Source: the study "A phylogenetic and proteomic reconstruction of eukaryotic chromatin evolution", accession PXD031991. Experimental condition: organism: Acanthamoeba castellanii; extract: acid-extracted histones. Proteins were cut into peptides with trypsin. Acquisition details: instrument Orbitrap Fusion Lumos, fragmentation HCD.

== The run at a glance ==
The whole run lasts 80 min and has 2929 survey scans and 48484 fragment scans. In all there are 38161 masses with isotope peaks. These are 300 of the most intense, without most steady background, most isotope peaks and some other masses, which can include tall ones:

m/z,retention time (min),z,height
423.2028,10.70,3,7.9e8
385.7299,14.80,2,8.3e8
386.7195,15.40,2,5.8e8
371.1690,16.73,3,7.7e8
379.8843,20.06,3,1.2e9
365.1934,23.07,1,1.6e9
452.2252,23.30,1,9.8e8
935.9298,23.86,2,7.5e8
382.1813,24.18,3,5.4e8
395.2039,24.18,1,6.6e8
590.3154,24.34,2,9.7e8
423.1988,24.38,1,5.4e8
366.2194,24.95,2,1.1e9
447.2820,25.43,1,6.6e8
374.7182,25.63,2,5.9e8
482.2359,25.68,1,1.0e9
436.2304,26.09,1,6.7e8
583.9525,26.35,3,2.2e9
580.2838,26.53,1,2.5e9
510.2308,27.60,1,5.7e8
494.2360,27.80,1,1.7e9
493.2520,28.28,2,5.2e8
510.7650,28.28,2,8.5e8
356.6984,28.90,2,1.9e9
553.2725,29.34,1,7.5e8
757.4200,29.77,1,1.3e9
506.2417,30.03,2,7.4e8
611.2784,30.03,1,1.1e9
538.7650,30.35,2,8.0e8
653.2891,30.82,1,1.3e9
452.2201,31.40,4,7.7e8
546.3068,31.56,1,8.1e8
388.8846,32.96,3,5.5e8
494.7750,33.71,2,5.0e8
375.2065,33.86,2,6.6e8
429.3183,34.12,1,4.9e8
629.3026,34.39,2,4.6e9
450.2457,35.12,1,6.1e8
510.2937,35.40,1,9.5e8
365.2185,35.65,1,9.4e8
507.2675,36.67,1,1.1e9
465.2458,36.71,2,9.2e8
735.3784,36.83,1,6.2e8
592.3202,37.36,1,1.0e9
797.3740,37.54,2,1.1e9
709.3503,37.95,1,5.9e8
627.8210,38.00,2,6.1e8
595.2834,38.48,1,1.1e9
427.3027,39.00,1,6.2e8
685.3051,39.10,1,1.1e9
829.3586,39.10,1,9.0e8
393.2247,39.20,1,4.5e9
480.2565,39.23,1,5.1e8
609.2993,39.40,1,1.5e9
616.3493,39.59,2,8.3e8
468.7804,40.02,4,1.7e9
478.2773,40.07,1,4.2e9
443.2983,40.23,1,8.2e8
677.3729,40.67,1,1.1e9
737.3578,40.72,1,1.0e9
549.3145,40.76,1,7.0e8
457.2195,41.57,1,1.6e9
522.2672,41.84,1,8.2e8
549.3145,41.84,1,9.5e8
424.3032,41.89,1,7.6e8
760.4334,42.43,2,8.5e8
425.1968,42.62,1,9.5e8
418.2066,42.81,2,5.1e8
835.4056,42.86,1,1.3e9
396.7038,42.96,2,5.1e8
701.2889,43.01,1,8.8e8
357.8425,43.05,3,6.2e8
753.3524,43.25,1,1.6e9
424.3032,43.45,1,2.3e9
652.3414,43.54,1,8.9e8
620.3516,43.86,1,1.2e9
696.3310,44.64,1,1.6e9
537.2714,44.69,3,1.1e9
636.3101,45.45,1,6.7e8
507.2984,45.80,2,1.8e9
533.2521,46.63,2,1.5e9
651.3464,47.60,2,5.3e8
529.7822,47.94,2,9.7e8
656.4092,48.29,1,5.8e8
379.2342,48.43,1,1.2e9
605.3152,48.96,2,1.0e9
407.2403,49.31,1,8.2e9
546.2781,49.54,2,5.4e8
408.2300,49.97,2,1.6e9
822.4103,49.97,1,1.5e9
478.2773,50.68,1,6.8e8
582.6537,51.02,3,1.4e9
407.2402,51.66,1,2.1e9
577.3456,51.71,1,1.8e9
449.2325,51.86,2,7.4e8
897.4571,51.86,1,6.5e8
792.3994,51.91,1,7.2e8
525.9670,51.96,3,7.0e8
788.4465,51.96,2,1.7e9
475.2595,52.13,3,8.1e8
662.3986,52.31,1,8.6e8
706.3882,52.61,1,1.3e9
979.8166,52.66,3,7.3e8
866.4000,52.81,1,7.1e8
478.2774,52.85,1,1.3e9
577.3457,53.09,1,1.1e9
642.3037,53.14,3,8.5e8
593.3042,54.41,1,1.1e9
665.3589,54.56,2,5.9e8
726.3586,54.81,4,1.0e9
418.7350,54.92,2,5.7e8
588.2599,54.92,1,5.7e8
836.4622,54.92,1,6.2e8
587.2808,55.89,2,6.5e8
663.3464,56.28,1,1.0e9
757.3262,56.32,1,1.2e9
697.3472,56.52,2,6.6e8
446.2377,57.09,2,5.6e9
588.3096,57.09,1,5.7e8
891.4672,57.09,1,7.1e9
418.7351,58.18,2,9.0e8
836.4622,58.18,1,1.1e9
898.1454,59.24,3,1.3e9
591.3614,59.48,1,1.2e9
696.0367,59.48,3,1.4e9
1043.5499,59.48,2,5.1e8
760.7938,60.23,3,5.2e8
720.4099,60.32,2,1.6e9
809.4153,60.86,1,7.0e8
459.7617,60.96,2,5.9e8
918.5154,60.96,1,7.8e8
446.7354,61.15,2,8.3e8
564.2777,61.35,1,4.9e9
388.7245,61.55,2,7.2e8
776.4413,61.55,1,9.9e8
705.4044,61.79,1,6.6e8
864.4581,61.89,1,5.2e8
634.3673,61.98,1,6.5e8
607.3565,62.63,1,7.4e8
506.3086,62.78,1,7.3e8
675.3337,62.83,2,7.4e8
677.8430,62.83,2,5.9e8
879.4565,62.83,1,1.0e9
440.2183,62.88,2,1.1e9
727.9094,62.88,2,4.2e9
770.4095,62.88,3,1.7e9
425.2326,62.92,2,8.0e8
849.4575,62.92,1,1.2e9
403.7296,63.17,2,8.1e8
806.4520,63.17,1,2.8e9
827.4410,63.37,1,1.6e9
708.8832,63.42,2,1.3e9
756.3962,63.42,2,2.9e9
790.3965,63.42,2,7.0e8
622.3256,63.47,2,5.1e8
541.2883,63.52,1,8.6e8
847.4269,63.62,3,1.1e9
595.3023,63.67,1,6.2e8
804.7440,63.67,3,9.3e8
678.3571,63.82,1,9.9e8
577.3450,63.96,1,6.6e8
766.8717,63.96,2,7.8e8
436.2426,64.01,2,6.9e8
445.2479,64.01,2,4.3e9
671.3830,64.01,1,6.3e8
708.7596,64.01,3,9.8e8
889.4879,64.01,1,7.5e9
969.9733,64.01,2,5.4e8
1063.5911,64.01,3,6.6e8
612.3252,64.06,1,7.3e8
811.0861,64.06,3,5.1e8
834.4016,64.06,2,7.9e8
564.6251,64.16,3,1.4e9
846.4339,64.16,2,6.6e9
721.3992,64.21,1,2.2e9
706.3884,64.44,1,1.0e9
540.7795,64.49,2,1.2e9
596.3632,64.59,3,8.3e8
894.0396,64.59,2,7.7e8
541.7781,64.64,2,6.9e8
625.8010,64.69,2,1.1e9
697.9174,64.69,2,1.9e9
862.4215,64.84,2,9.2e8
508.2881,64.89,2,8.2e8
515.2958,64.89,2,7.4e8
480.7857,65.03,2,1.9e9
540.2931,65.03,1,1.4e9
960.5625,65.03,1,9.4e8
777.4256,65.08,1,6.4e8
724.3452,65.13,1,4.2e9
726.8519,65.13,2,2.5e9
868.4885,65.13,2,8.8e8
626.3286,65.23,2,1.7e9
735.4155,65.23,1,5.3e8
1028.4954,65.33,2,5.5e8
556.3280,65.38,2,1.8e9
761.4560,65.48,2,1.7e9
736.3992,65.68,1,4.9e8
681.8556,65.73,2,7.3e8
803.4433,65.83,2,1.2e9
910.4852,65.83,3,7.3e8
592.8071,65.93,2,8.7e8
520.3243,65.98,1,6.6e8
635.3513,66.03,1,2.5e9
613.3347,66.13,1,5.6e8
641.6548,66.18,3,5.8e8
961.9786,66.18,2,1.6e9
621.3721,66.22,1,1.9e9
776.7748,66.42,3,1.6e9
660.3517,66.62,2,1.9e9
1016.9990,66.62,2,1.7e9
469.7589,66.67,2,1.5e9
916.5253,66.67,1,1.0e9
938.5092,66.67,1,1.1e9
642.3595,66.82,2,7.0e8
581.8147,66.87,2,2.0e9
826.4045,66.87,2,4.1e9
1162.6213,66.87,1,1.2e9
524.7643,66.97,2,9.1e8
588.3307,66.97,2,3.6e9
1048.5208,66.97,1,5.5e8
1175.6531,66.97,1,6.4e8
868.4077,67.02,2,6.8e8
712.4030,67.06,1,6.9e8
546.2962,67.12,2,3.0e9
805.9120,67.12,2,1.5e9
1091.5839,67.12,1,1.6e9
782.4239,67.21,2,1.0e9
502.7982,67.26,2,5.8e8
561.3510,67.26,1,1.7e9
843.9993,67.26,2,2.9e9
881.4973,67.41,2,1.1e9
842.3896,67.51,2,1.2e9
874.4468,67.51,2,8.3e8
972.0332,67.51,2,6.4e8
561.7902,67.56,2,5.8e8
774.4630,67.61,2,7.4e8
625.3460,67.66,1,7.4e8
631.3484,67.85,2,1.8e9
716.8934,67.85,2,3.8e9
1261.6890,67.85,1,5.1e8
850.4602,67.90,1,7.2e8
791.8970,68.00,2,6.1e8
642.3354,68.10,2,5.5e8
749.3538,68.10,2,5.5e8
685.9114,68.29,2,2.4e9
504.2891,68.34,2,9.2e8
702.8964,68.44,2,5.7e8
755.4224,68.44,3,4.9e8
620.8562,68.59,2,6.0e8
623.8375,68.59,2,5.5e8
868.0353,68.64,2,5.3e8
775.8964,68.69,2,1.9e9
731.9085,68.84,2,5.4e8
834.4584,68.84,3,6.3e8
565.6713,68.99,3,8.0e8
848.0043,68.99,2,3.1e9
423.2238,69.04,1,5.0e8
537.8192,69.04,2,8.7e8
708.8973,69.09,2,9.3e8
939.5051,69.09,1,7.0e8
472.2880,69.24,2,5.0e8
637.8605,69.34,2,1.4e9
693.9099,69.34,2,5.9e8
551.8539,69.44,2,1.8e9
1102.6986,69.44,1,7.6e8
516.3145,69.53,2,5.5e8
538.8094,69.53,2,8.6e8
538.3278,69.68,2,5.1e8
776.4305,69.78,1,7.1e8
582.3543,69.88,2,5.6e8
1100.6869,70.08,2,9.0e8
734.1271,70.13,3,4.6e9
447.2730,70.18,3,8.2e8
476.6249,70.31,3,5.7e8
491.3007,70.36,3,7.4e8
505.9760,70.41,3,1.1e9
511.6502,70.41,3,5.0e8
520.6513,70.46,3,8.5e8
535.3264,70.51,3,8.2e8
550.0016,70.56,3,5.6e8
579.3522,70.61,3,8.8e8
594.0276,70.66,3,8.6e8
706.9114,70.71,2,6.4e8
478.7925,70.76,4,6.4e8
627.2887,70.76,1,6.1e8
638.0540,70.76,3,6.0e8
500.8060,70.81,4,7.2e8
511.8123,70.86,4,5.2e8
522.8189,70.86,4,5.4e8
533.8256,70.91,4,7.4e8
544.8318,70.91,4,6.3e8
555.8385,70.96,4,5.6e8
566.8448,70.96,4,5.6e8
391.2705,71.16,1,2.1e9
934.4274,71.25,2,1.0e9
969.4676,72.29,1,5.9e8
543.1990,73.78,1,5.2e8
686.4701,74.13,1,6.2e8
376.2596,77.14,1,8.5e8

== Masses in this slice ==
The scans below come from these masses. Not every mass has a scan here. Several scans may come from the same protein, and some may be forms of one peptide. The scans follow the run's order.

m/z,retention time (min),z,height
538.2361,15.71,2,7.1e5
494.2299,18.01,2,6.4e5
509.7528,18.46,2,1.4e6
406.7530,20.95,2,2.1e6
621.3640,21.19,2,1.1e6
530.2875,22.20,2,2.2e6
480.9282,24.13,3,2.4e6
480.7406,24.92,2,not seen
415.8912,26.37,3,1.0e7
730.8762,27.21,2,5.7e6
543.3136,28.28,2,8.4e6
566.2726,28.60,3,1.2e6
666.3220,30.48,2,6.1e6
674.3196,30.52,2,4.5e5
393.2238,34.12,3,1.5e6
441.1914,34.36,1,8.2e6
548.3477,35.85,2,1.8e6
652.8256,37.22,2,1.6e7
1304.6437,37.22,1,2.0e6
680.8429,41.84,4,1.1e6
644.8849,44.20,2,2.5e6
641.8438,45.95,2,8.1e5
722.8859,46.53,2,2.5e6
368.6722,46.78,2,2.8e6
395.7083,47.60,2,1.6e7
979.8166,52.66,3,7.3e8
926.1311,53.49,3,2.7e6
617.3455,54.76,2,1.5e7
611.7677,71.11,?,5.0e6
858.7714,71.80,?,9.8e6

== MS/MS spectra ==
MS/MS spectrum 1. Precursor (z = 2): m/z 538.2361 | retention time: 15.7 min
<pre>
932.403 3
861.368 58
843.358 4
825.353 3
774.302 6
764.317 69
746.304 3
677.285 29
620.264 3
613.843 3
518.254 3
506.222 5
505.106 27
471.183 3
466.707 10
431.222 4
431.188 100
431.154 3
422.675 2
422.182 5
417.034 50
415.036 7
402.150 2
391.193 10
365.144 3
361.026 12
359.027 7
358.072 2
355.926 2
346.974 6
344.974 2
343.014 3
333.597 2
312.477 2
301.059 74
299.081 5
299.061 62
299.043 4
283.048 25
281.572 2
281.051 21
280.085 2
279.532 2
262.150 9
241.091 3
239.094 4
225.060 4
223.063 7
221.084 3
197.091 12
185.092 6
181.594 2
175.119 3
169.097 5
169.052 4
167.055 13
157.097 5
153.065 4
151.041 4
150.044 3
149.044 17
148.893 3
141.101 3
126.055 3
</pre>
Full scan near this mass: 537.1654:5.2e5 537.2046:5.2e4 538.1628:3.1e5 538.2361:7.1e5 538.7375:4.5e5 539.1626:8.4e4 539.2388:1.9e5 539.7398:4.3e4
Putative IDs:
1. [Acetyl]-TAPSGNDESR	99%
From: Transmembrane protein (NVIE_008800, A0A060HHR6, Nitrososphaera viennensis)
Assigned peaks: y8++ 431.19; y7 764.32; y8 861.37; y6 677.29; b2-H2O 197.09; y3 391.19; y9++ 466.71; y2 262.15; internal PS 185.09; internal PS-CO 157.10; y4 506.22; y8-H2O++ 422.18; internal AP 169.10; y8-H2O 843.36; y5 620.26; y1 175.12; y9 932.40; internal AP-CO 141.10; y7-H2O 746.30; internal PSGND 471.18; y8-NH3++ 422.68

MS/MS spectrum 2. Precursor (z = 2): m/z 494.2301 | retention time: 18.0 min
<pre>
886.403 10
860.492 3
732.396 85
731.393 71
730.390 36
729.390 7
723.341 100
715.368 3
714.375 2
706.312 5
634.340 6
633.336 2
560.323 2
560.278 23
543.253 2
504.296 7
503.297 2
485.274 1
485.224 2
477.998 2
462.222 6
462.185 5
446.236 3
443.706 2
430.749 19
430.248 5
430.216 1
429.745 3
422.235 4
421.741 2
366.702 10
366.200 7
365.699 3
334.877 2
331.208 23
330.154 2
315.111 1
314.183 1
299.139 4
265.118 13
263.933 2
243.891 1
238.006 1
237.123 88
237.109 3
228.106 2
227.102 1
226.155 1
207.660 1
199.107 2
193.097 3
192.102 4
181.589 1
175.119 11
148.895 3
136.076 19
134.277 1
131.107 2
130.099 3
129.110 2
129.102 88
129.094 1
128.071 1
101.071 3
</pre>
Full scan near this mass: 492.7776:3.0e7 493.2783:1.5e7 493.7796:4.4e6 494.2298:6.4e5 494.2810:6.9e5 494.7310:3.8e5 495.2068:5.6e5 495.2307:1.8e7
Putative IDs:
1. TYYNDGVR	99%
From: LemA family protein (NVIE_017520, A0A060HLB9, Nitrososphaera viennensis)
Assigned peaks: y6 723.34; a2 237.12; y3 331.21; y5 560.28; immonium Y 136.08; b2 265.12; y1 175.12; y7 886.40; y6-NH3 706.31; y4 446.24; p-H2O++ 485.22; y5-NH3 543.25; y7++ 443.71; y3-NH3 314.18

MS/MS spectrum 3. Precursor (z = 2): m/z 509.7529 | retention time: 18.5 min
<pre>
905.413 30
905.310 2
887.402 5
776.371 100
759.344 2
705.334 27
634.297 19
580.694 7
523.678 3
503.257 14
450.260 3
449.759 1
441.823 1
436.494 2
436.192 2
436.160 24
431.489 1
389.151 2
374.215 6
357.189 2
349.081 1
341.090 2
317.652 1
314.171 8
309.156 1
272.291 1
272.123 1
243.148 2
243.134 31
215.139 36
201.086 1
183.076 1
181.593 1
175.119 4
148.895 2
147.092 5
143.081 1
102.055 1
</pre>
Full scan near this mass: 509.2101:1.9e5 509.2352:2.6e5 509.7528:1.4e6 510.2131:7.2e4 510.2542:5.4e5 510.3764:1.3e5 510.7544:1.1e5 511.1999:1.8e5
Putative IDs:
1. IEAAMEQAR	99%
From: Putative ribosome maturation protein SDO1 (NVIE_000230, A0A060HKU3, Nitrososphaera viennensis)
Assigned peaks: y7 776.37; a2 215.14; b2 243.13; y8 905.41; y6 705.33; y5 634.30; y4 503.26; b3 314.17; y3 374.22; y8-H2O 887.40; y1 175.12; y7-NH3 759.34; y3-NH3 357.19; internal MEQ 389.15; immonium E 102.06; internal AA 143.08; internal EAA 272.12; y5++ 317.65; internal EA 201.09; internal EA-H2O 183.08

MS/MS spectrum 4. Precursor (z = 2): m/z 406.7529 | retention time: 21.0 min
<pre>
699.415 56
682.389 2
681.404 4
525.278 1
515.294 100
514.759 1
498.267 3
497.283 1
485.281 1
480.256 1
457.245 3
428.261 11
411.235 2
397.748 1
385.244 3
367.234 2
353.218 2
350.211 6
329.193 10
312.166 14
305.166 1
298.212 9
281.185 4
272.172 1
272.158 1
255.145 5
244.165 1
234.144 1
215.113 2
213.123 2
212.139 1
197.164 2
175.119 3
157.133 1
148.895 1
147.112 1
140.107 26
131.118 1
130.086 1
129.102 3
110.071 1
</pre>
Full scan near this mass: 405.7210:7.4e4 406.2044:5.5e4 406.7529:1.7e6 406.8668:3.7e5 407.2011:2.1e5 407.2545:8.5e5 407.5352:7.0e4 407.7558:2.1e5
Putative IDs:
1. IK[Propionyl]SVGPR	90%
From: Deoxyribonuclease/rho motif-related TRAM domain containing protein (NVIE_009570, A0A060HET4, Nitrososphaera viennensis)
Assigned peaks: y5 515.29; y6 699.42; y3-NH3 312.17; y4 428.26; y3 329.19; b2 298.21; y6++ 350.21; y2-NH3 255.15; y6-H2O 681.40; b2-NH3 281.19; b3 385.24; y5-NH3 498.27; y1 175.12; y4-NH3 411.24; b3-H2O 367.23; y6-NH3 682.39; p-H2O++ 397.75; y5-H2O 497.28; y2 272.17; b4-NH3++ 234.14; internal K[Propionyl]S-CO 244.17; internal K[Propionyl]S 272.16

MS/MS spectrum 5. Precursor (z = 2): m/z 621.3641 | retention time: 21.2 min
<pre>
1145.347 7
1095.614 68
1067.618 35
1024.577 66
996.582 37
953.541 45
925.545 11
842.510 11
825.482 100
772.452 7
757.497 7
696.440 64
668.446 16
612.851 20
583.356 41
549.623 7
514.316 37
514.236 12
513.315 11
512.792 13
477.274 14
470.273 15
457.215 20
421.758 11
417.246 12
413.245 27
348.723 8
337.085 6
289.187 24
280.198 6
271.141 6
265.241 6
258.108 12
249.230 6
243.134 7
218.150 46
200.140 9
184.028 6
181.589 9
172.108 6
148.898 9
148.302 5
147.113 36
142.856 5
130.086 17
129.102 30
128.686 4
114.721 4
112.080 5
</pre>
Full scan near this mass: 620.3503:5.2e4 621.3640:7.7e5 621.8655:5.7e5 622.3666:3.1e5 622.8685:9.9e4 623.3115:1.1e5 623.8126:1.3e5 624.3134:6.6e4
Putative IDs:
1. RK[Propionyl]EIIEQAAK	90%
From: Large ribosomal subunit protein eL32 (rpl32e, A0A060HFU5, Nitrososphaera viennensis)
Assigned peaks: b6 825.48; b9 1095.61; b8 1024.58; b5 696.44; y2 218.15; b7 953.54; b4 583.36; a8 996.58; y1 147.11; y9-H2O 1067.62; y1-H2O 129.10; b6++ 413.25; y3 289.19; p-NH3++ 612.85; y1-NH3 130.09; a5 668.45; b3 470.27; b7++ 477.27; b8++ 512.79; y4 417.25; internal EQ 258.11; a7 925.55; y2-H2O 200.14; b5++ 348.72; internal EI 243.13; y7 772.45; internal QAA 271.14

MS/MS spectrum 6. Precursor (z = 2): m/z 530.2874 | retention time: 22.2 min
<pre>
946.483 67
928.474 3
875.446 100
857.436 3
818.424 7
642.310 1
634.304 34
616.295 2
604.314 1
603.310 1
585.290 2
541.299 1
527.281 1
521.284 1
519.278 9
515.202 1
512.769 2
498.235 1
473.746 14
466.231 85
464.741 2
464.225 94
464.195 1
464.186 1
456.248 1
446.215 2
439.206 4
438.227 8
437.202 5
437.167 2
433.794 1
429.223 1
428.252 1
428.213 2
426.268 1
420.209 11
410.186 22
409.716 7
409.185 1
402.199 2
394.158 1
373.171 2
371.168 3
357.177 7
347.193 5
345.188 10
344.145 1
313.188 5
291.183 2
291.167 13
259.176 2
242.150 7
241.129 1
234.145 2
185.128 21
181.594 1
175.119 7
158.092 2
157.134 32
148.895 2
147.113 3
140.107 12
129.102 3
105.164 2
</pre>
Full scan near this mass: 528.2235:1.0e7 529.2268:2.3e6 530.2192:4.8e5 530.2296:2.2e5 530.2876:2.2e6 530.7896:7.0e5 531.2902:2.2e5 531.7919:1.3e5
Putative IDs:
1. IAGK[Propionyl]DVEGSK	90%
From: Small ribosomal subunit protein uS13 (rps13p, A0A060HPB0, Nitrososphaera viennensis)
Assigned peaks: y8 875.45; y9 946.48; y6 634.30; a2 157.13; b2 185.13; y9++ 473.75; y3 291.17; y4 420.21; y5 519.28; y8++ 438.23; y7 818.42; y7++ 409.72; internal GK[Propionyl]D 357.18; b3 242.15; internal AGK[Propionyl] 313.19; y8-H2O 857.44; y1-H2O 129.10; y9-H2O 928.47; y1 147.11; y4-H2O 402.20; internal VEGS 373.17; internal AGK[Propionyl]D 428.21; y9-H2O++ 464.74; y2 234.15; y6-H2O 616.30; y8-H2O++ 429.22; b5 541.30; b4 426.27; internal GK[Propionyl]DV 456.25; p-H2O++ 521.28; internal DVE 344.15

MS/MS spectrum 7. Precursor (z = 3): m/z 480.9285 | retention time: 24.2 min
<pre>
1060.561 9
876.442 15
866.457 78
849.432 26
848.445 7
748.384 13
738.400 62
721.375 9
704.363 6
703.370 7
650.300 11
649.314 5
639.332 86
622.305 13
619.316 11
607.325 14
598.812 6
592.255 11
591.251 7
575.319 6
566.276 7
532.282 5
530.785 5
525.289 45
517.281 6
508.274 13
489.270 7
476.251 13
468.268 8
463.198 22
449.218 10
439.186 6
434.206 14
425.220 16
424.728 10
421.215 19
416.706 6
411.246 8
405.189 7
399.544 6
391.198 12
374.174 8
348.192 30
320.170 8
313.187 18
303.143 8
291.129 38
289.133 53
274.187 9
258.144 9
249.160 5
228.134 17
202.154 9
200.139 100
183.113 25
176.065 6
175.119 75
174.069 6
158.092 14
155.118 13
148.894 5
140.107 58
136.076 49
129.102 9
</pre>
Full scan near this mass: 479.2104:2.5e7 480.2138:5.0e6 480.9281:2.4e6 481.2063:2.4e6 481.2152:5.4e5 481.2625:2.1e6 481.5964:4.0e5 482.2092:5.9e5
Putative IDs:
1. NLYK[Propionyl]QVNGGHVR	90%
From: Large ribosomal subunit protein eL19 (rpl19e, A0A060HKY7, Nitrososphaera viennensis)
Assigned peaks: a2 200.14; y6 639.33; y8 866.46; y1 175.12; y7 738.40; immonium Y 136.08; y5 525.29; internal YK[Propionyl] 348.19; y8-NH3 849.43; internal K[Propionyl]Q 313.19; b2 228.13; y8-NH3++ 425.22; y10++ 607.33; y1-NH3 158.09; y6-NH3 622.31; internal YK[Propionyl]Q 476.25; b3 391.20; y2 274.19; y7-NH3 721.38; b3-NH3 374.17; y4 468.27; y6++ 320.17; y3 411.25; b5 703.37; b4 575.32; y10-NH3++ 598.81; y9-NH3++ 517.28

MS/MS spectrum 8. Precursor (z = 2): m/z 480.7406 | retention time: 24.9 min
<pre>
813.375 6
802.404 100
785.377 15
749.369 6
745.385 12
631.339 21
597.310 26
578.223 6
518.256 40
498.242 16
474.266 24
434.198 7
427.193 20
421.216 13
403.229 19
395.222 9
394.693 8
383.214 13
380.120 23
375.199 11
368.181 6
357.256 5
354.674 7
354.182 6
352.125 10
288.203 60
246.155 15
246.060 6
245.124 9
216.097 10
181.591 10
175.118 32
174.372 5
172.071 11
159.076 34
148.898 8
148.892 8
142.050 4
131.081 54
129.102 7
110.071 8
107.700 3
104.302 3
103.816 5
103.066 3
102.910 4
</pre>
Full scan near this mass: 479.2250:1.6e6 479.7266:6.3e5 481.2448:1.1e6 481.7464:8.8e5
Putative IDs:
1. SAGNLDDLR	99%
From: Uncharacterized protein (NVIE_0699, A0A060HMX2, Nitrososphaera viennensis)
Assigned peaks: y7 802.40; y2 288.20; a2 131.08; y4 518.26; b2 159.08; y1 175.12; y5 631.34; y3 403.23; y7-NH3 785.38; y6 745.39; internal GN 172.07; b3 216.10

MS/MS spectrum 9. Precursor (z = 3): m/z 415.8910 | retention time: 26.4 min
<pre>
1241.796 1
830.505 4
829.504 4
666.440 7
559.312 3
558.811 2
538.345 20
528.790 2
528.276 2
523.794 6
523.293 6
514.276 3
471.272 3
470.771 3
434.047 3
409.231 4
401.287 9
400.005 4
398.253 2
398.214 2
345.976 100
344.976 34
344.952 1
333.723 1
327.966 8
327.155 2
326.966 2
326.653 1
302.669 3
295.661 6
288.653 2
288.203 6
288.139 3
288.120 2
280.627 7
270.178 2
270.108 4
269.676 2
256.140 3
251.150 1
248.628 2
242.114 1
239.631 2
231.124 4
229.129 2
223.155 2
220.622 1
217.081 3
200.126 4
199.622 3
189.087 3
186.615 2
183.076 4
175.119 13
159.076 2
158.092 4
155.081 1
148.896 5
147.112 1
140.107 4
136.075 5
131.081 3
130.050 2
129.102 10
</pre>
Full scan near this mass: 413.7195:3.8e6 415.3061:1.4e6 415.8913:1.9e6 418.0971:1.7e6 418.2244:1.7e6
Putative IDs:
1. [Acetyl]-SASEYKHILR	99%
From: Small ribosomal subunit protein uS13 (rps13p, A0A060HPB0, Nitrososphaera viennensis)
Assigned peaks: y4 538.35; y1 175.12; y3 401.29; y5 666.44; y8++ isotope 523.79; y8++ 523.29; y2 288.20; immonium Y 136.08; y6 isotope 830.51; y6 829.50; b3-H2O 270.11; y1-NH3 158.09; b2-H2O 183.08; y7-H2O++ 470.77; y9++ isotope 559.31; y9++ 558.81; b1 130.05; y4++ 269.68; b3 288.12; y5++ 333.72

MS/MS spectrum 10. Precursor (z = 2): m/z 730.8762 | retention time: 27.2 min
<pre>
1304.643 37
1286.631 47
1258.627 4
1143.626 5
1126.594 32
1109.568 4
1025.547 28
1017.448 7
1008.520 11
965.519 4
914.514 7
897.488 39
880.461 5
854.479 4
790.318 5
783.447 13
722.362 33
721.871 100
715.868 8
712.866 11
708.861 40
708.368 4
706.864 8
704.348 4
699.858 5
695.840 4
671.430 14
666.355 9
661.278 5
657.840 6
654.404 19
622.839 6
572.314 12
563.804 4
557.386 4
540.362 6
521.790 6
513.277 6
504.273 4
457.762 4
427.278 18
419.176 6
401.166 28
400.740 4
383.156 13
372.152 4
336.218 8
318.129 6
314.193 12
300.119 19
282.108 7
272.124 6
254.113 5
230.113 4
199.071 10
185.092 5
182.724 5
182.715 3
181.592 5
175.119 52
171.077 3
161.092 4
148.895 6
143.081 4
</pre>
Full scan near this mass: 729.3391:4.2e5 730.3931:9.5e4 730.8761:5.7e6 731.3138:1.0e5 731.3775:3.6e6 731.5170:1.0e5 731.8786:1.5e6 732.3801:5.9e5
Putative IDs:
1. [Acetyl]-SSTTQNENILRR	99%
From: Protein translocase subunit SecY (secY, A0A060HJD1, Nitrososphaera viennensis)
Assigned peaks: p-H2O++ 721.87; y1 175.12; b11 1286.63; y7-NH3 897.49; p-NH3++ 722.36; y9-NH3 1126.59; y8-NH3 1025.55; b4-H2O 401.17; b3-H2O 300.12; y5-NH3 654.40; y3-NH3 427.28; y5 671.43; y6-NH3 783.45; y2-NH3 314.19; y9++ 572.31; b2-H2O 199.07; y11++ 666.36; y7 914.51; b9 1017.45; b4 419.18; y10++ 622.84; b3 318.13; y8++ 521.79; y8-NH3++ 513.28; y4-NH3 540.36; y11-NH3++ 657.84; y9 1143.63; b7 790.32; b6 661.28; y9-NH3++ 563.80; y6++ 400.74; internal TQ 230.11; internal QNE 372.15; y4 557.39; y7++ 457.76

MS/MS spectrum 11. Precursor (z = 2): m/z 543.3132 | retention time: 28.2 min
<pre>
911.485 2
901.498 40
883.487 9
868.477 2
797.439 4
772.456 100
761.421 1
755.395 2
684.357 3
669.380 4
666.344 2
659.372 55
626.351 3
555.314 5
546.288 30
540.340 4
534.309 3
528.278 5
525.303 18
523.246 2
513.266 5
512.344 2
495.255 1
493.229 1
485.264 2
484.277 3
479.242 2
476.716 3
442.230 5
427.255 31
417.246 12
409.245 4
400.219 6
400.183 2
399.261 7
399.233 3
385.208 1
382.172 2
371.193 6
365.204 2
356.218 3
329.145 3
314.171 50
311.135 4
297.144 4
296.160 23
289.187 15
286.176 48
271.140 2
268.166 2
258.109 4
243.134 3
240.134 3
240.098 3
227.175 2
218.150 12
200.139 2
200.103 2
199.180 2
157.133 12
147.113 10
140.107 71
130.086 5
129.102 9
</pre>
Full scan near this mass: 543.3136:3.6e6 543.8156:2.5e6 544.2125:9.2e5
Relative to scan 5, this peptide measures about 156.10 Da lighter. The peaks in common include that scan's y1, y2, y3, y4 and y7. Shifted by that mass: that scan's b3 to 314.17 (b2 here), b4 to 427.26 (b3 here), b5 to 540.34 (b4 here), b6 to 669.38 (b5 here), b7 to 797.44 (b6 here).
Putative IDs:
1. K[Propionyl]EIIEQAAK	85%
2. something else	15%
From: Large ribosomal subunit protein eL32 (rpl32e, A0A060HFU5, Nitrososphaera viennensis)
Assigned peaks: y7 772.46; y6 659.37; b2 314.17; a2 286.18; y8 901.50; b3 427.26; y5 546.29; b2-H2O 296.16; y3 289.19; a1 157.13; y4 417.25; y2 218.15; y1 147.11; y8-H2O 883.49; y1-H2O 129.10; a3 399.26; internal IEQ 371.19; y4-NH3 400.22; y5-H2O 528.28; internal IEQA 442.23; y1-NH3 130.09; internal EQA-H2O 311.14; b4 540.34; b3-H2O 409.25; internal EQ 258.11; b5 669.38; b6 797.44; b2-NH3 297.14; p-H2O++ 534.31; internal EI 243.13; y4-H2O 399.23; internal EQ-H2O 240.10; internal EII 356.22; internal EQA 329.15; internal IIEQ 484.28; internal EQAA 400.18; a4 512.34; b7 868.48; internal II 227.18; internal II-CO 199.18; y2-H2O 200.14; internal QA 200.10; internal QAA 271.14; internal EIIE 485.26

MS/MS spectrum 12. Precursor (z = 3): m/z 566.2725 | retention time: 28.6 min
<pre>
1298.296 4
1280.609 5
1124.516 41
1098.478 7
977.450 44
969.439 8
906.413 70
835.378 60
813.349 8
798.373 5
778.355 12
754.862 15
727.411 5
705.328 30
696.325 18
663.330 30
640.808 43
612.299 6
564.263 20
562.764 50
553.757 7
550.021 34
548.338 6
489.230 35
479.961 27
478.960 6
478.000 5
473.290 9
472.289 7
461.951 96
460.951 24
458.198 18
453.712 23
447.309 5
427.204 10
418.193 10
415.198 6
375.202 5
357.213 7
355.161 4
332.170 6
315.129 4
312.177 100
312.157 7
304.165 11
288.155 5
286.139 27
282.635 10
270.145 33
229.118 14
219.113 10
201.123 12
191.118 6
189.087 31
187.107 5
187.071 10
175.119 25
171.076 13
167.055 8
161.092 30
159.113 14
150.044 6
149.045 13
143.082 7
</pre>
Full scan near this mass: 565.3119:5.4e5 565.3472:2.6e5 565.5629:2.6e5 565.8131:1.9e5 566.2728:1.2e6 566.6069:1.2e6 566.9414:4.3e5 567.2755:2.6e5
Putative IDs:
1. TSVEGVFAAGDVHDHR	99%
From: Thioredoxin reductase (trxB, A0A060HHJ1, Nitrososphaera viennensis)
Assigned peaks: y2 312.18; y8 906.41; y7 835.38; y10++ 562.76; y9 977.45; y12++ 640.81; y10 1124.52; y9++ 489.23; b3-H2O 270.15; b2 189.09; y13++ 705.33; a2 161.09; y5 663.33; internal VEG 286.14; y1 175.12; y8++ 453.71; y4 564.26; y13-H2O++ 696.33; y14++ 754.86; internal VE 229.12; internal SV-CO 159.11; b2-H2O 171.08; internal VE-CO 201.12; y6 778.36; internal GVF 304.17; internal EG 187.07; y3 427.20; internal FA 219.11; y4++ 282.64; y7++ 418.19; internal AA 143.08; y10-H2O++ 553.76; y5++ 332.17; y11++ 612.30; internal FA-CO 191.12; internal GVFA 375.20; y15++ 798.37; b3 288.16; internal SV 187.11; y12 1280.61; internal AAGD 315.13

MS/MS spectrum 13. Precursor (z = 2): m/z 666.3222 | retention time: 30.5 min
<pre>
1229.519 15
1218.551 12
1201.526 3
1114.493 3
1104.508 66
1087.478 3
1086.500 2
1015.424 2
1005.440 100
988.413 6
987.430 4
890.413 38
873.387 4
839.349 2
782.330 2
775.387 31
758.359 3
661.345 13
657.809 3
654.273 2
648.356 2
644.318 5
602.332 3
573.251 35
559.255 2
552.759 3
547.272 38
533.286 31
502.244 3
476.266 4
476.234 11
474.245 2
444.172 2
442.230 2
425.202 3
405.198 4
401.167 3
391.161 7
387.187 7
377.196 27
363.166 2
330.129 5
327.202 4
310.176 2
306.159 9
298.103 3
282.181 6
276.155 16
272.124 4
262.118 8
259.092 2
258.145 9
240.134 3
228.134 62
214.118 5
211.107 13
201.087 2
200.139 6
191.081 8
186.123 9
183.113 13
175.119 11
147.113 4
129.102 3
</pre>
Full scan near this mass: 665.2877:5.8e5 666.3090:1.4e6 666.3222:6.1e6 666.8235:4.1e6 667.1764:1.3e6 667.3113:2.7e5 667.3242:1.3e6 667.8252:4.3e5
Putative IDs:
1. LNVDDNQGVAMR	99%
From: Putative thioredoxin (trxA1, A0A060HL08, Nitrososphaera viennensis)
Assigned peaks: y9 1005.44; y10 1104.51; b2 228.13; y8 890.41; y5 533.29; y7 775.39; y3 377.20; b2-NH3 211.11; y6 661.35; y11 1218.55; y1 175.12; y2 306.16; internal NV-CO 186.12; a2 200.14; y9-NH3 988.41; y6-NH3 644.32; internal VDD 330.13; internal NV 214.12; b3 327.20; y4 476.27; y8-NH3 873.39; y9-H2O 987.43; y11-NH3 1201.53; y7-NH3 758.36; b4-NH3 425.20; y10++ 552.76; y10-NH3 1087.48; p-NH3++ 657.81; b4 442.23; b3-NH3 310.18; y10-H2O 1086.50; b6-NH3 654.27; b7-NH3 782.33; b8-NH3 839.35; internal NVDD 444.17

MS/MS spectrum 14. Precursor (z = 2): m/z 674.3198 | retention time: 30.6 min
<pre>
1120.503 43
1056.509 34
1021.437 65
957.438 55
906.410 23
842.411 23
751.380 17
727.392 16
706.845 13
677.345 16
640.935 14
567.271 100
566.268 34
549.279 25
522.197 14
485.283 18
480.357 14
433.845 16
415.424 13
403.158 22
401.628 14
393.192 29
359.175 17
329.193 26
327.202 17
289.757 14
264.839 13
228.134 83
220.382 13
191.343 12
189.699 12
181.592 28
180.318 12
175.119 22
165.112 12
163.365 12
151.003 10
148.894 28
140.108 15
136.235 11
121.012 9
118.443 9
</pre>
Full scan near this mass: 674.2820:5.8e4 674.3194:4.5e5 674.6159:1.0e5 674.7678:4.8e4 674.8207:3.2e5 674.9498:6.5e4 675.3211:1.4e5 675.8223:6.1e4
Relative to scan 13, the neutral mass is about 16.00 Da heavier. Recurring here: that scan's b2, b3 and y1. Moved by the same mass: that scan's y3 to 393.19, y5 to 549.28, y6 to 677.35, y8 to 906.41, y9 to 1021.44.
Putative IDs:
1. LNVDDNQGVAM[Oxidation]R	99%
From: Putative thioredoxin (trxA1, A0A060HL08, Nitrososphaera viennensis)
Assigned peaks: b2 228.13; y9 1021.44; y9-CH4SO 957.44; y10 1120.50; y10-CH4SO 1056.51; y3 393.19; y3-CH4SO 329.19; y5 549.28; y8 906.41; y8-CH4SO 842.41; y1 175.12; y5-CH4SO 485.28; b3 327.20; y6 677.35

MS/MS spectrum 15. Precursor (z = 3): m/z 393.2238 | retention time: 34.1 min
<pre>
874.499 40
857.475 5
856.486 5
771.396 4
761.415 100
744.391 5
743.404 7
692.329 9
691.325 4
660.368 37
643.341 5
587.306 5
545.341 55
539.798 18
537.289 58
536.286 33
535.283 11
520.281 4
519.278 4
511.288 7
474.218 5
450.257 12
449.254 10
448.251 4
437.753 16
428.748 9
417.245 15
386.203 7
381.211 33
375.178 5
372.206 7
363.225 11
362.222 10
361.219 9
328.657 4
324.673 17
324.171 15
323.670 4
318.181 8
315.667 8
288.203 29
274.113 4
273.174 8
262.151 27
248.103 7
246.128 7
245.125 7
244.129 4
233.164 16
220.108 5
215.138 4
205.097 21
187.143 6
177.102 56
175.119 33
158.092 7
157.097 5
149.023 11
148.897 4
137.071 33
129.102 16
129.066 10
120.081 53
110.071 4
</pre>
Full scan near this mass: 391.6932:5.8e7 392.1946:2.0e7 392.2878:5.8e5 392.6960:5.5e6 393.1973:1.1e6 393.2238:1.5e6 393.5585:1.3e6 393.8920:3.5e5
Putative IDs:
1. VGFLTDKELR	99%
From: Small ribosomal subunit protein uS13 (rps13p, A0A060HPB0, Nitrososphaera viennensis)
Assigned peaks: b7 761.42; internal GF-CO 177.10; y4 545.34; immonium F 120.08; y7 874.50; y5 660.37; y1 175.12; b7++ 381.21; y2 288.20; internal GF 205.10; y9++ 539.80; y7++ 437.75; a2 129.10; b4 417.25; y7-H2O++ 428.75; internal GFL 318.18; y4++ 273.17; b7-H2O++ 372.21; b7-H2O 743.40; y1-NH3 158.09; y8++ 511.29; internal LT-CO 187.14; y7-H2O 856.49; internal TDKE 474.22; b2 157.10; b7-NH3 744.39; y7-NH3 857.48; y5-NH3 643.34; internal LT 215.14; internal DK 244.13

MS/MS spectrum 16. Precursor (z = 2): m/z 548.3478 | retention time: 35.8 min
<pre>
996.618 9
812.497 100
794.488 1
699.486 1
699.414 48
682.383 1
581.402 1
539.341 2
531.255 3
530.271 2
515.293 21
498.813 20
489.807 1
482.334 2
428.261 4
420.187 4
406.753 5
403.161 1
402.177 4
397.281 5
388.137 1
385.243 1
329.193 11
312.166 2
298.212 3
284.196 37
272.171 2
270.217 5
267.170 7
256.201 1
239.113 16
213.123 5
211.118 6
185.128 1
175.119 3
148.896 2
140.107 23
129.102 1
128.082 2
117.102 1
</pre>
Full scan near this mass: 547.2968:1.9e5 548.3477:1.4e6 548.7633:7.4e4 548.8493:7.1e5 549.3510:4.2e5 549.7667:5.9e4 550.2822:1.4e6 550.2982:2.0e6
Against scan 4, this peptide measures about 283.19 Da heavier. Shared peaks include that scan's y1, y2, y3, y4, y5 and y6. Shifted by that mass: that scan's b2 to 581.40 (b4 here).
Putative IDs:
1. VK[Propionyl]IK[Propionyl]SVGPR	90%
From: Deoxyribonuclease/rho motif-related TRAM domain containing protein (NVIE_009570, A0A060HET4, Nitrososphaera viennensis)
Assigned peaks: y7 812.50; y6 699.41; b2 284.20; y5 515.29; y8++ 498.81; y3 329.19; y8 996.62; b2-NH3 267.17; internal K[Propionyl]I-CO 270.22; y7++ 406.75; b3 397.28; y4 428.26; internal K[Propionyl]I 298.21; y1 175.12; p-H2O++ 539.34; y3-NH3 312.17; y2 272.17; internal K[Propionyl]IK[Propionyl] 482.33; b4 581.40; a2 256.20; y7-H2O 794.49; y8-H2O++ 489.81; y6-NH3 682.38; internal IK[Propionyl]S 385.24

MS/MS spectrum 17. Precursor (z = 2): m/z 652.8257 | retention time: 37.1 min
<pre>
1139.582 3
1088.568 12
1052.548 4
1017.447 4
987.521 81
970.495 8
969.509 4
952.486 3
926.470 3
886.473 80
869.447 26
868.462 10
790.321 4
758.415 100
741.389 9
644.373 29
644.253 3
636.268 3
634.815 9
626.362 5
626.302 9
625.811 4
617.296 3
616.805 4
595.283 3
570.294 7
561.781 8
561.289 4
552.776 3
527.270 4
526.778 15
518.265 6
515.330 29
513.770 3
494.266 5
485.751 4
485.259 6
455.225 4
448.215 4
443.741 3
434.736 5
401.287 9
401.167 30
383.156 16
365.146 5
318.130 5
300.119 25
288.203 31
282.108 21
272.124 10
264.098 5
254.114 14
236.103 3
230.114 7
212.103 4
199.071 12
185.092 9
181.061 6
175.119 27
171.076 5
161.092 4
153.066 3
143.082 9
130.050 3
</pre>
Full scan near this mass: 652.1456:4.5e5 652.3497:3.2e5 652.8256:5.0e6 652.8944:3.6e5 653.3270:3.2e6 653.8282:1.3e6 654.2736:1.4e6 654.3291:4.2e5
Relative to scan 10, the neutral mass is about 156.10 Da lighter. The peaks in common include that scan's b3, b7, b9 and y1. Shifted by that mass, divided by the ion's charge: that scan's y4 to 401.29 (y3 here), y5 to 515.33 (y4 here), y7 to 758.42 (y6 here), y8++ to 443.74 (y7++ here), y9 to 987.52 (y8 here).
Putative IDs:
1. [Acetyl]-SSTTQNENILR	99%
From: Protein translocase subunit SecY (secY, A0A060HJD1, Nitrososphaera viennensis)
Assigned peaks: y6 758.42; y8 987.52; y7 886.47; y2 288.20; b4-H2O 401.17; y5 644.37; y4 515.33; y1 175.12; y7-NH3 869.45; b3-H2O 300.12; y9 1088.57; b2-H2O 199.07; y7-H2O 868.46; y6-NH3 741.39; y3 401.29; y8-NH3 970.50; internal TQ 230.11; y8-H2O++ 485.26; y7-H2O++ 434.74; y5-H2O 626.36; y8++ 494.27; b3 318.13; y8-H2O 969.51; y8-NH3++ 485.75; internal TQ-H2O 212.10; b9 1017.45; b7 790.32; b1 130.05; y7++ 443.74; b6-NH3 644.25

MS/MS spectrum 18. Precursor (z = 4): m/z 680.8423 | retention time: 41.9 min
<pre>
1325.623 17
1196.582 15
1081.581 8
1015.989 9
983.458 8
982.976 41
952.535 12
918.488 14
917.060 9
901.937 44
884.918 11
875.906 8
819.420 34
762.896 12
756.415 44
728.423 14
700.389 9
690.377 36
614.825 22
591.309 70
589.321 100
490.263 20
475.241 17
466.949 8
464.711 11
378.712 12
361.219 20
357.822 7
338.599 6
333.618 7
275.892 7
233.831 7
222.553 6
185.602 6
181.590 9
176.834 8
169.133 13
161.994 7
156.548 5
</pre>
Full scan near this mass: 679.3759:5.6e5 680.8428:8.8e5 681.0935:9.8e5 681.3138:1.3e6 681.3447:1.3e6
Putative IDs:
1. RGFGGPK[Propionyl]PVEEGKEYDVEVTEVSR	90%
From: Deoxyribonuclease/rho motif-related TRAM domain containing protein (NVIE_009570, A0A060HET4, Nitrososphaera viennensis)
Assigned peaks: y5 591.31; b7 756.42; b16++ 901.94; y17++ 982.98; y6 690.38; y7 819.42; y4 490.26; y3 361.22; b5 475.24; y11 1325.62; y10 1196.58; a7 728.42; y8 918.49; b9 952.54; b14++ 762.90; b7++ 378.71; y15++ 884.92; b18++ 1015.99; y15-H2O++ 875.91; b10 1081.58

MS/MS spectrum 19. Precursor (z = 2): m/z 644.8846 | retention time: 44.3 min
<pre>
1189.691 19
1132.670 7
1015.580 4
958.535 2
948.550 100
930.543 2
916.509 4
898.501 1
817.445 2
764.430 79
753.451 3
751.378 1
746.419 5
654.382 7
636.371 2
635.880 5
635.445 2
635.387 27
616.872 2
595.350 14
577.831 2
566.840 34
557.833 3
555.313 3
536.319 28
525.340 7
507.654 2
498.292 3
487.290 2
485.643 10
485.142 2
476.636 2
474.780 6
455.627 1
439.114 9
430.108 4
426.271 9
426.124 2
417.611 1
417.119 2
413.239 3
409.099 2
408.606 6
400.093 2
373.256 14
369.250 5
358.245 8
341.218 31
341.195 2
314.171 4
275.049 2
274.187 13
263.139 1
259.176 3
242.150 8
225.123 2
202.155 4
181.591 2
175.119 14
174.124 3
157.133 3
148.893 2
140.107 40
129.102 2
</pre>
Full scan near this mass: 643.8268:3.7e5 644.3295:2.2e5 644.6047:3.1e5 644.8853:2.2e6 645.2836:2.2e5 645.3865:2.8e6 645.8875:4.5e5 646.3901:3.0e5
Putative IDs:
1. VGK[Propionyl]K[Propionyl]EVYVVR	90%
From: Large ribosomal subunit protein eL19 (rpl19e, A0A060HKY7, Nitrososphaera viennensis)
Assigned peaks: y7 948.55; y6 764.43; y8++ 566.84; b3 341.22; y4 536.32; y5 635.39; y9 1189.69; y9++ 595.35; y1 175.12; y3 373.26; y2 274.19; internal GK[Propionyl]K[Propionyl] 426.27; internal GK[Propionyl] 242.15; b5 654.38; b4 525.34; y8 1132.67; y7++ 474.78; internal K[Propionyl]K[Propionyl] 369.25; p-H2O++ 635.88; y6-H2O 746.42; internal K[Propionyl]E 314.17; b7 916.51; b8 1015.58; internal K[Propionyl]EV 413.24; internal K[Propionyl]K[Propionyl]E 498.29; b6 753.45; b9++ 557.83; internal GK[Propionyl]K[Propionyl]E 555.31; a2 129.10; y7-H2O 930.54; p-NH3++ 636.37; b7-H2O 898.50; internal VY 263.14

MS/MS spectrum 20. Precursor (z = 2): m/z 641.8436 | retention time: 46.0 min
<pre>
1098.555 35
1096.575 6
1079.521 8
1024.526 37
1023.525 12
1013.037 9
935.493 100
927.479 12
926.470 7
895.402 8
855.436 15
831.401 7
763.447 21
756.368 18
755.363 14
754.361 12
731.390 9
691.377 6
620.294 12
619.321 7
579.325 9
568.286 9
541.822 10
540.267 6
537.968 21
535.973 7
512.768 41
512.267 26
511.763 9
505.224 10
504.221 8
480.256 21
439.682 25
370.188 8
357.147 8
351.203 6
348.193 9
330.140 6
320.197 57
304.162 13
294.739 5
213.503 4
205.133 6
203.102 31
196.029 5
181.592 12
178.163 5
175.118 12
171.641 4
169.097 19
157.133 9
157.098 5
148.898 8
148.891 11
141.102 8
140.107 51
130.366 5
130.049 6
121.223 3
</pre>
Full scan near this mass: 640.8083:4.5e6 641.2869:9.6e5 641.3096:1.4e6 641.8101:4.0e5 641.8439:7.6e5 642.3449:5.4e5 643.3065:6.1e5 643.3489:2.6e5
Putative IDs:
1. K[Propionyl]YGDK[Propionyl]VTFGR	85%
2. something else	15%
From: Putative thioredoxin (trxA1, A0A060HL08, Nitrososphaera viennensis)
Assigned peaks: y8 935.49; a2 320.20; y9 1098.56; y6 763.45; y4 480.26; y1 175.12; a1 157.13; b2 348.19; y5 579.33

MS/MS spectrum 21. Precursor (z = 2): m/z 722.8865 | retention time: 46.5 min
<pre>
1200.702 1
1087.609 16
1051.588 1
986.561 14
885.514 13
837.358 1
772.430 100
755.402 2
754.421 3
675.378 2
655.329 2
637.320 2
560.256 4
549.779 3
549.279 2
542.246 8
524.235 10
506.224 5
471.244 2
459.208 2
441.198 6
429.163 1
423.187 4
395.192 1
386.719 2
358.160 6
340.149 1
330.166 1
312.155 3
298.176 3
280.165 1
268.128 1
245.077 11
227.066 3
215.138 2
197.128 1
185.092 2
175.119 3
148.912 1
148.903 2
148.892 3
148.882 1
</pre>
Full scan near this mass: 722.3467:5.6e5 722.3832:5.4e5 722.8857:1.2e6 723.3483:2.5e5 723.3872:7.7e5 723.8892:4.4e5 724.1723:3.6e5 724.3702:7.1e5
Putative IDs:
1. EDITTIPSTVAAAR	99%
From: Acetoacetyl-CoA thiolase (NVIE_020330, A0A060HM92, Nitrososphaera viennensis)
Assigned peaks: y8 772.43; y11 1087.61; y10 986.56; y9 885.51; b2 245.08; b5-H2O 542.25; b3 358.16; b4-H2O 441.20; b5 560.26; b2-H2O 227.07; y8-H2O 754.42; y1 175.12; internal IPS 298.18; y8++ 386.72; b4 459.21; internal PS 185.09; b6-H2O 655.33; y8-NH3 755.40; internal IT 215.14; y7 675.38; a3 330.17; internal IPS-H2O 280.17; internal IT-H2O 197.13; y12 1200.70; b3-H2O 340.15

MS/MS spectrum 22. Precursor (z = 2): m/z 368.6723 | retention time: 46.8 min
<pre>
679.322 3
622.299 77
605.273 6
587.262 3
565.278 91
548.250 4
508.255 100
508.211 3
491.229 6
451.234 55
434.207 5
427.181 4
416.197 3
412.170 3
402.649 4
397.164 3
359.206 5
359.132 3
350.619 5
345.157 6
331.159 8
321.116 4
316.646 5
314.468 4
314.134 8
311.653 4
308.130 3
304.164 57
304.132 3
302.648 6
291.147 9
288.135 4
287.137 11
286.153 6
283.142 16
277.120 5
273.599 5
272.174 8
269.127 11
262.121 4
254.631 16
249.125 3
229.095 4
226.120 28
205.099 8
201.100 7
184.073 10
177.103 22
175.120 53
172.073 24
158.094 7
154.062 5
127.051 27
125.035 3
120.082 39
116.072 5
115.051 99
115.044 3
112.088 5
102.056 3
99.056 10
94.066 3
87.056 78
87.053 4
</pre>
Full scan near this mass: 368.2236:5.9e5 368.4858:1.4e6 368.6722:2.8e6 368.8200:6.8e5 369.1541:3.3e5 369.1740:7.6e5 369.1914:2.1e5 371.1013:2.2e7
Putative IDs:
1. GGGGGFER	95%
From: Deoxyribonuclease/rho motif-related TRAM domain containing protein (NVIE_009570, A0A060HET4, Nitrososphaera viennensis)
Assigned peaks: y4 508.26; b2 115.05; y5 565.28; a2 87.06; y6 622.30; y2 304.16; y3 451.23; y1 175.12; immonium F 120.08; b3 172.07; internal GF-CO 177.10; y5++ 283.14; y4++ 254.63; y2-NH3 287.14; y7-H2O++ 331.16; internal GF 205.10; y1-NH3 158.09; a4 201.10; y4-NH3 491.23; y6-NH3 605.27; y6-H2O++ 302.65; y2-H2O 286.15; internal FE 277.12; y3-NH3 434.21; immonium R-NH3 112.09; b3-H2O 154.06; y5-NH3 548.25; b4 229.10; y6++ 311.65; internal GGF 262.12; y7 679.32; internal FE-CO 249.13; immonium E 102.06

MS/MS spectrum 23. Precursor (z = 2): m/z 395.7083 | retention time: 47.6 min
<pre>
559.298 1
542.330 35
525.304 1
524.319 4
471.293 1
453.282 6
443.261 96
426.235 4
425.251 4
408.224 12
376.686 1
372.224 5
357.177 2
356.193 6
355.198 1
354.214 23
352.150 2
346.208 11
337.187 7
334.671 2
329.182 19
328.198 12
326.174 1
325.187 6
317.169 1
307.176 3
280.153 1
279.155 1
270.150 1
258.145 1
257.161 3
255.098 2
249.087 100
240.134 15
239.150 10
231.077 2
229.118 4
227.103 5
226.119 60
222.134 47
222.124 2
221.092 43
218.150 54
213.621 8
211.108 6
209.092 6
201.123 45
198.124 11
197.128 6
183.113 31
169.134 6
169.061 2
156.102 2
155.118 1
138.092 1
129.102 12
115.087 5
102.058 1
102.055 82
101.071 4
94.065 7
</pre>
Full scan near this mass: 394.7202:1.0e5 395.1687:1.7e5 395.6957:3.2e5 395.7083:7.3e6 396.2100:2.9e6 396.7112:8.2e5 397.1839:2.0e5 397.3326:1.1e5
Putative IDs:
1. KEGEQAK picked at isotope +1	55%
2. something else	45%
Assigned peaks: immonium E 102.06; y2 218.15; y2-NH3 201.12; y3-NH3 329.18; b2-H2O 240.13; y1-H2O 129.10; y3-H2O 328.20; y3 346.21; immonium Q 101.07; b2 258.15

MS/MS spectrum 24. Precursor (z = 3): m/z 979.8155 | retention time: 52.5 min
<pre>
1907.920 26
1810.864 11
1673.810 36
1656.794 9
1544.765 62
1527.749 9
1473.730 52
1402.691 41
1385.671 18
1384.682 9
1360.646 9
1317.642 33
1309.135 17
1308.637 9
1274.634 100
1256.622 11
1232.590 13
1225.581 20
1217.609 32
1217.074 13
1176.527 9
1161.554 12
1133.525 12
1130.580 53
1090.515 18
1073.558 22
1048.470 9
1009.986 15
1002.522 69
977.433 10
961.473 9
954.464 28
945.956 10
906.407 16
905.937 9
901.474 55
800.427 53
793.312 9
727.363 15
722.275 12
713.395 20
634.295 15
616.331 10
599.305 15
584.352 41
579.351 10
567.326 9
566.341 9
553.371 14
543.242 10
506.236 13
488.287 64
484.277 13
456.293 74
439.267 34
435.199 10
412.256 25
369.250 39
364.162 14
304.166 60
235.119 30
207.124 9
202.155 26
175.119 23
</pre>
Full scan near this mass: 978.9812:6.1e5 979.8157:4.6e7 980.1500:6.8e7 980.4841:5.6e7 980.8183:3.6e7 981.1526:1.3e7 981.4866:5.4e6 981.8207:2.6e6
Putative IDs:
1. LPDSVSFNDAAAISMVGMTAWHM[Oxidation]LVTR picked at isotope +1	55%
2. something else	45%
From: Putative NAD-dependent alcohol dehydrogenase (NVIE_018980, A0A060HSL0, Nitrososphaera viennensis), if the peptide is right
Assigned peaks: y9 1130.58; y1 175.12; b6 599.31

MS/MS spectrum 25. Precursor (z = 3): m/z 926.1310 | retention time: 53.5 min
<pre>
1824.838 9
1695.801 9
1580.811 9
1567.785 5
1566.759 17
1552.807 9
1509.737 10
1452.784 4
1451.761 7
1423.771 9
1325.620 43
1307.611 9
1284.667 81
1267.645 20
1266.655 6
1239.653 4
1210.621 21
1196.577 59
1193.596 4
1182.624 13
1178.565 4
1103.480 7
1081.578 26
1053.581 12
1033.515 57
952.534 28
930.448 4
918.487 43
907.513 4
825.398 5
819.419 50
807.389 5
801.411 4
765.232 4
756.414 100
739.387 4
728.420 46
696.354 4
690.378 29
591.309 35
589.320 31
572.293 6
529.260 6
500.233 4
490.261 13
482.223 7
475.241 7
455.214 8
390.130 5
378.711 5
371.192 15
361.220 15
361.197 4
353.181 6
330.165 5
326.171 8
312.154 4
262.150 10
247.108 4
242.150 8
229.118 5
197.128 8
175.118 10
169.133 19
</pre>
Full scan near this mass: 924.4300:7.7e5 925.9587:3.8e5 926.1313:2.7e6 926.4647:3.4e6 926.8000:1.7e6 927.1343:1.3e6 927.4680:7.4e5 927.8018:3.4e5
Relative to scan 18, the neutral mass is about 56.03 Da heavier. Shared peaks include scan 18's y3, y4, y5, y6, y7, y8, y10 and y11.
Putative IDs:
1. RGFGGPK[Propionyl]PVEEGK[Propionyl]EYDVEVTEVSR	90%
From: Deoxyribonuclease/rho motif-related TRAM domain containing protein (NVIE_009570, A0A060HET4, Nitrososphaera viennensis)
Assigned peaks: b7 756.41; y10 1196.58; y9 1033.52; y7 819.42; a7 728.42; y8 918.49; y11 1325.62; y5 591.31; y6 690.38; b9 952.53; b10 1081.58; b11 1210.62; b12 1267.65; internal PV-CO 169.13; y13 1566.76; y3 361.22; internal EGK[Propionyl] 371.19; y4 490.26; a11 1182.62; a10 1053.58; y1 175.12; y2 262.15; y12 1509.74; a14 1552.81; b14 1580.81; y11-H2O 1307.61; a13 1423.77; y15 1824.84; y14 1695.80; internal PVE 326.17; internal PV 197.13; internal GK[Propionyl] 242.15; internal PVEE 455.21; b5 475.24; b13 1451.76; internal EGK[Propionyl]-H2O 353.18; b6 572.29; internal EVT 330.17; b7++ 378.71; b5-H2O++ 229.12; internal EVT-H2O 312.15; b11-NH3 1193.60; a12 1239.65; y7-H2O 801.41; b3 361.20; internal PVEEGK[Propionyl] 696.35; internal EEGK[Propionyl] 500.23; b7-NH3 739.39; y10-H2O 1178.57

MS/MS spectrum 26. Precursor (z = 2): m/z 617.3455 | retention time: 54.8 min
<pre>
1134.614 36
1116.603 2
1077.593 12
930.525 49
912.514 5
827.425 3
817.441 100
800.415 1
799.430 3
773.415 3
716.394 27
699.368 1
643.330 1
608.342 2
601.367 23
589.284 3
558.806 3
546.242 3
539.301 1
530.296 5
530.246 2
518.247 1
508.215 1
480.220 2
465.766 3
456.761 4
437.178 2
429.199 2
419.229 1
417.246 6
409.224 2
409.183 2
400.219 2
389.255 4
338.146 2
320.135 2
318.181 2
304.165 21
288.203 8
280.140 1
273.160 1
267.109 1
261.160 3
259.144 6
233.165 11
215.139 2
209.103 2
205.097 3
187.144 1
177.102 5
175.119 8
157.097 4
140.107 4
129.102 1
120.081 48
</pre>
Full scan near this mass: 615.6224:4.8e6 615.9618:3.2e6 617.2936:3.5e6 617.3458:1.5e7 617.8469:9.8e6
Relative to scan 15, this peptide measures about 56.03 Da heavier. The peaks in common include scan 15's b2, b4, y1 and y2. Shifted by that mass, divided by the ion's charge: scan 15's b7 to 817.44, b7++ to 409.22, y4 to 601.37, y5 to 716.39, y7 to 930.53.
Putative IDs:
1. VGFLTDK[Propionyl]ELR	90%
From: Small ribosomal subunit protein uS13 (rps13p, A0A060HPB0, Nitrososphaera viennensis)
Assigned peaks: b7 817.44; y7 930.53; immonium F 120.08; y9 1134.61; y5 716.39; y4 601.37; b3 304.17; y8 1077.59; internal FL-CO 233.17; y2 288.20; y1 175.12; b4 417.25; y7-H2O 912.51; internal GF-CO 177.10; b2 157.10; a4 389.26; y7-H2O++ 456.76; internal GF 205.10; internal FL 261.16; b7-H2O 799.43; y9-H2O++ 558.81; y7++ 465.77; internal GFL 318.18; b7++ 409.22; internal LT 215.14; y3-NH3 400.22; y9-H2O 1116.60; internal DK[Propionyl]E 429.20; internal TDK[Propionyl]E 530.25; p-H2O++ 608.34; y5-NH3 699.37; a2 129.10; b7-NH3 800.42; internal LT-CO 187.14; internal GFLT 419.23; y8++ 539.30

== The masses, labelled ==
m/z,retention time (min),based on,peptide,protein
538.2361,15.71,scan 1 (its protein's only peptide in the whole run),[Acetyl]-TAPSGNDESR,Transmembrane protein (A0A060HHR6) (rests on one peptide)
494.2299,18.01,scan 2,TYYNDGVR,LemA family protein (A0A060HLB9)
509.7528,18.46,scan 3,IEAAMEQAR,Putative ribosome maturation protein SDO1 (A0A060HKU3)
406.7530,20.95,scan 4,IK[Propionyl]SVGPR,Deoxyribonuclease/rho motif-related TRAM domain containing protein (A0A060HET4)
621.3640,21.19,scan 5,RK[Propionyl]EIIEQAAK,rpl32e
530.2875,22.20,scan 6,IAGK[Propionyl]DVEGSK,rps13p
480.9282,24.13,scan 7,NLYK[Propionyl]QVNGGHVR,rpl19e
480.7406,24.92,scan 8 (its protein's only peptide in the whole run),SAGNLDDLR,Uncharacterized protein (A0A060HMX2) (rests on one peptide)
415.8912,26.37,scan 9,[Acetyl]-SASEYKHILR,rps13p
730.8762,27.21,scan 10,[Acetyl]-SSTTQNENILRR,secY
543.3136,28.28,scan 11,K[Propionyl]EIIEQAAK,rpl32e
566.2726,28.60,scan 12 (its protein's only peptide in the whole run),TSVEGVFAAGDVHDHR,trxB (rests on one peptide)
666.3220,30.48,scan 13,LNVDDNQGVAMR,trxA1
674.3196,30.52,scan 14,LNVDDNQGVAM[Oxidation]R,trxA1
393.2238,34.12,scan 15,VGFLTDKELR,rps13p
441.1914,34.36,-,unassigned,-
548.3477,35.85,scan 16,VK[Propionyl]IK[Propionyl]SVGPR,Deoxyribonuclease/rho motif-related TRAM domain containing protein (A0A060HET4)
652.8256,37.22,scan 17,[Acetyl]-SSTTQNENILR,secY
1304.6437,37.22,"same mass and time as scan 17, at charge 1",[Acetyl]-SSTTQNENILR,secY
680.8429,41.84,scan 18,RGFGGPK[Propionyl]PVEEGKEYDVEVTEVSR,Deoxyribonuclease/rho motif-related TRAM domain containing protein (A0A060HET4)
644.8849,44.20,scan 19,VGK[Propionyl]K[Propionyl]EVYVVR,rpl19e
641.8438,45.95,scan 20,K[Propionyl]YGDK[Propionyl]VTFGR,trxA1
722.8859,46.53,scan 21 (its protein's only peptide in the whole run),EDITTIPSTVAAAR,Acetoacetyl-CoA thiolase (A0A060HM92) (rests on one peptide)
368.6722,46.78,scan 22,GGGGGFER,Deoxyribonuclease/rho motif-related TRAM domain containing protein (A0A060HET4)
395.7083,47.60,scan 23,KEGEQAK picked at isotope +1 (uncertain),-
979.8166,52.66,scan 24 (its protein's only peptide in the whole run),LPDSVSFNDAAAISMVGMTAWHM[Oxidation]LVTR picked at isotope +1 (uncertain),"Putative NAD-dependent alcohol dehydrogenase (A0A060HSL0), if the peptide is right (rests on one peptide)"
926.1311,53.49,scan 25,RGFGGPK[Propionyl]PVEEGK[Propionyl]EYDVEVTEVSR,Deoxyribonuclease/rho motif-related TRAM domain containing protein (A0A060HET4)
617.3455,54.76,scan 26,VGFLTDK[Propionyl]ELR,rps13p
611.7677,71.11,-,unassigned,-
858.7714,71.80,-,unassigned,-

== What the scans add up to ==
- Scans 4, 16, 18, 22 and 25: 4 peptides of Deoxyribonuclease/rho motif-related TRAM domain containing protein (NVIE_009570, A0A060HET4, Nitrososphaera viennensis). These scans cover residues 8-39 and 65-73 of its 80 residues.
- Scans 5 and 11: 2 peptides of Large ribosomal subunit protein eL32 (rpl32e, A0A060HFU5, Nitrososphaera viennensis). These scans cover residues 107-116 of its 140 residues.
- Scans 6, 9, 15 and 26: 3 peptides of Small ribosomal subunit protein uS13 (rps13p, A0A060HPB0, Nitrososphaera viennensis). These scans cover residues 2-21 and 53-62 of its 211 residues.
- Scans 7 and 19: 2 peptides of Large ribosomal subunit protein eL19 (rpl19e, A0A060HKY7, Nitrososphaera viennensis). These scans cover residues 90-99 and 123-134 of its 149 residues.
- Scans 10 and 17: 2 peptides of Protein translocase subunit SecY (secY, A0A060HJD1, Nitrososphaera viennensis). These scans cover residues 2-13 of its 477 residues.
- Scans 13, 14 and 20: 2 peptides of Putative thioredoxin (trxA1, A0A060HL08, Nitrososphaera viennensis). These scans cover residues 54-75 of its 113 residues.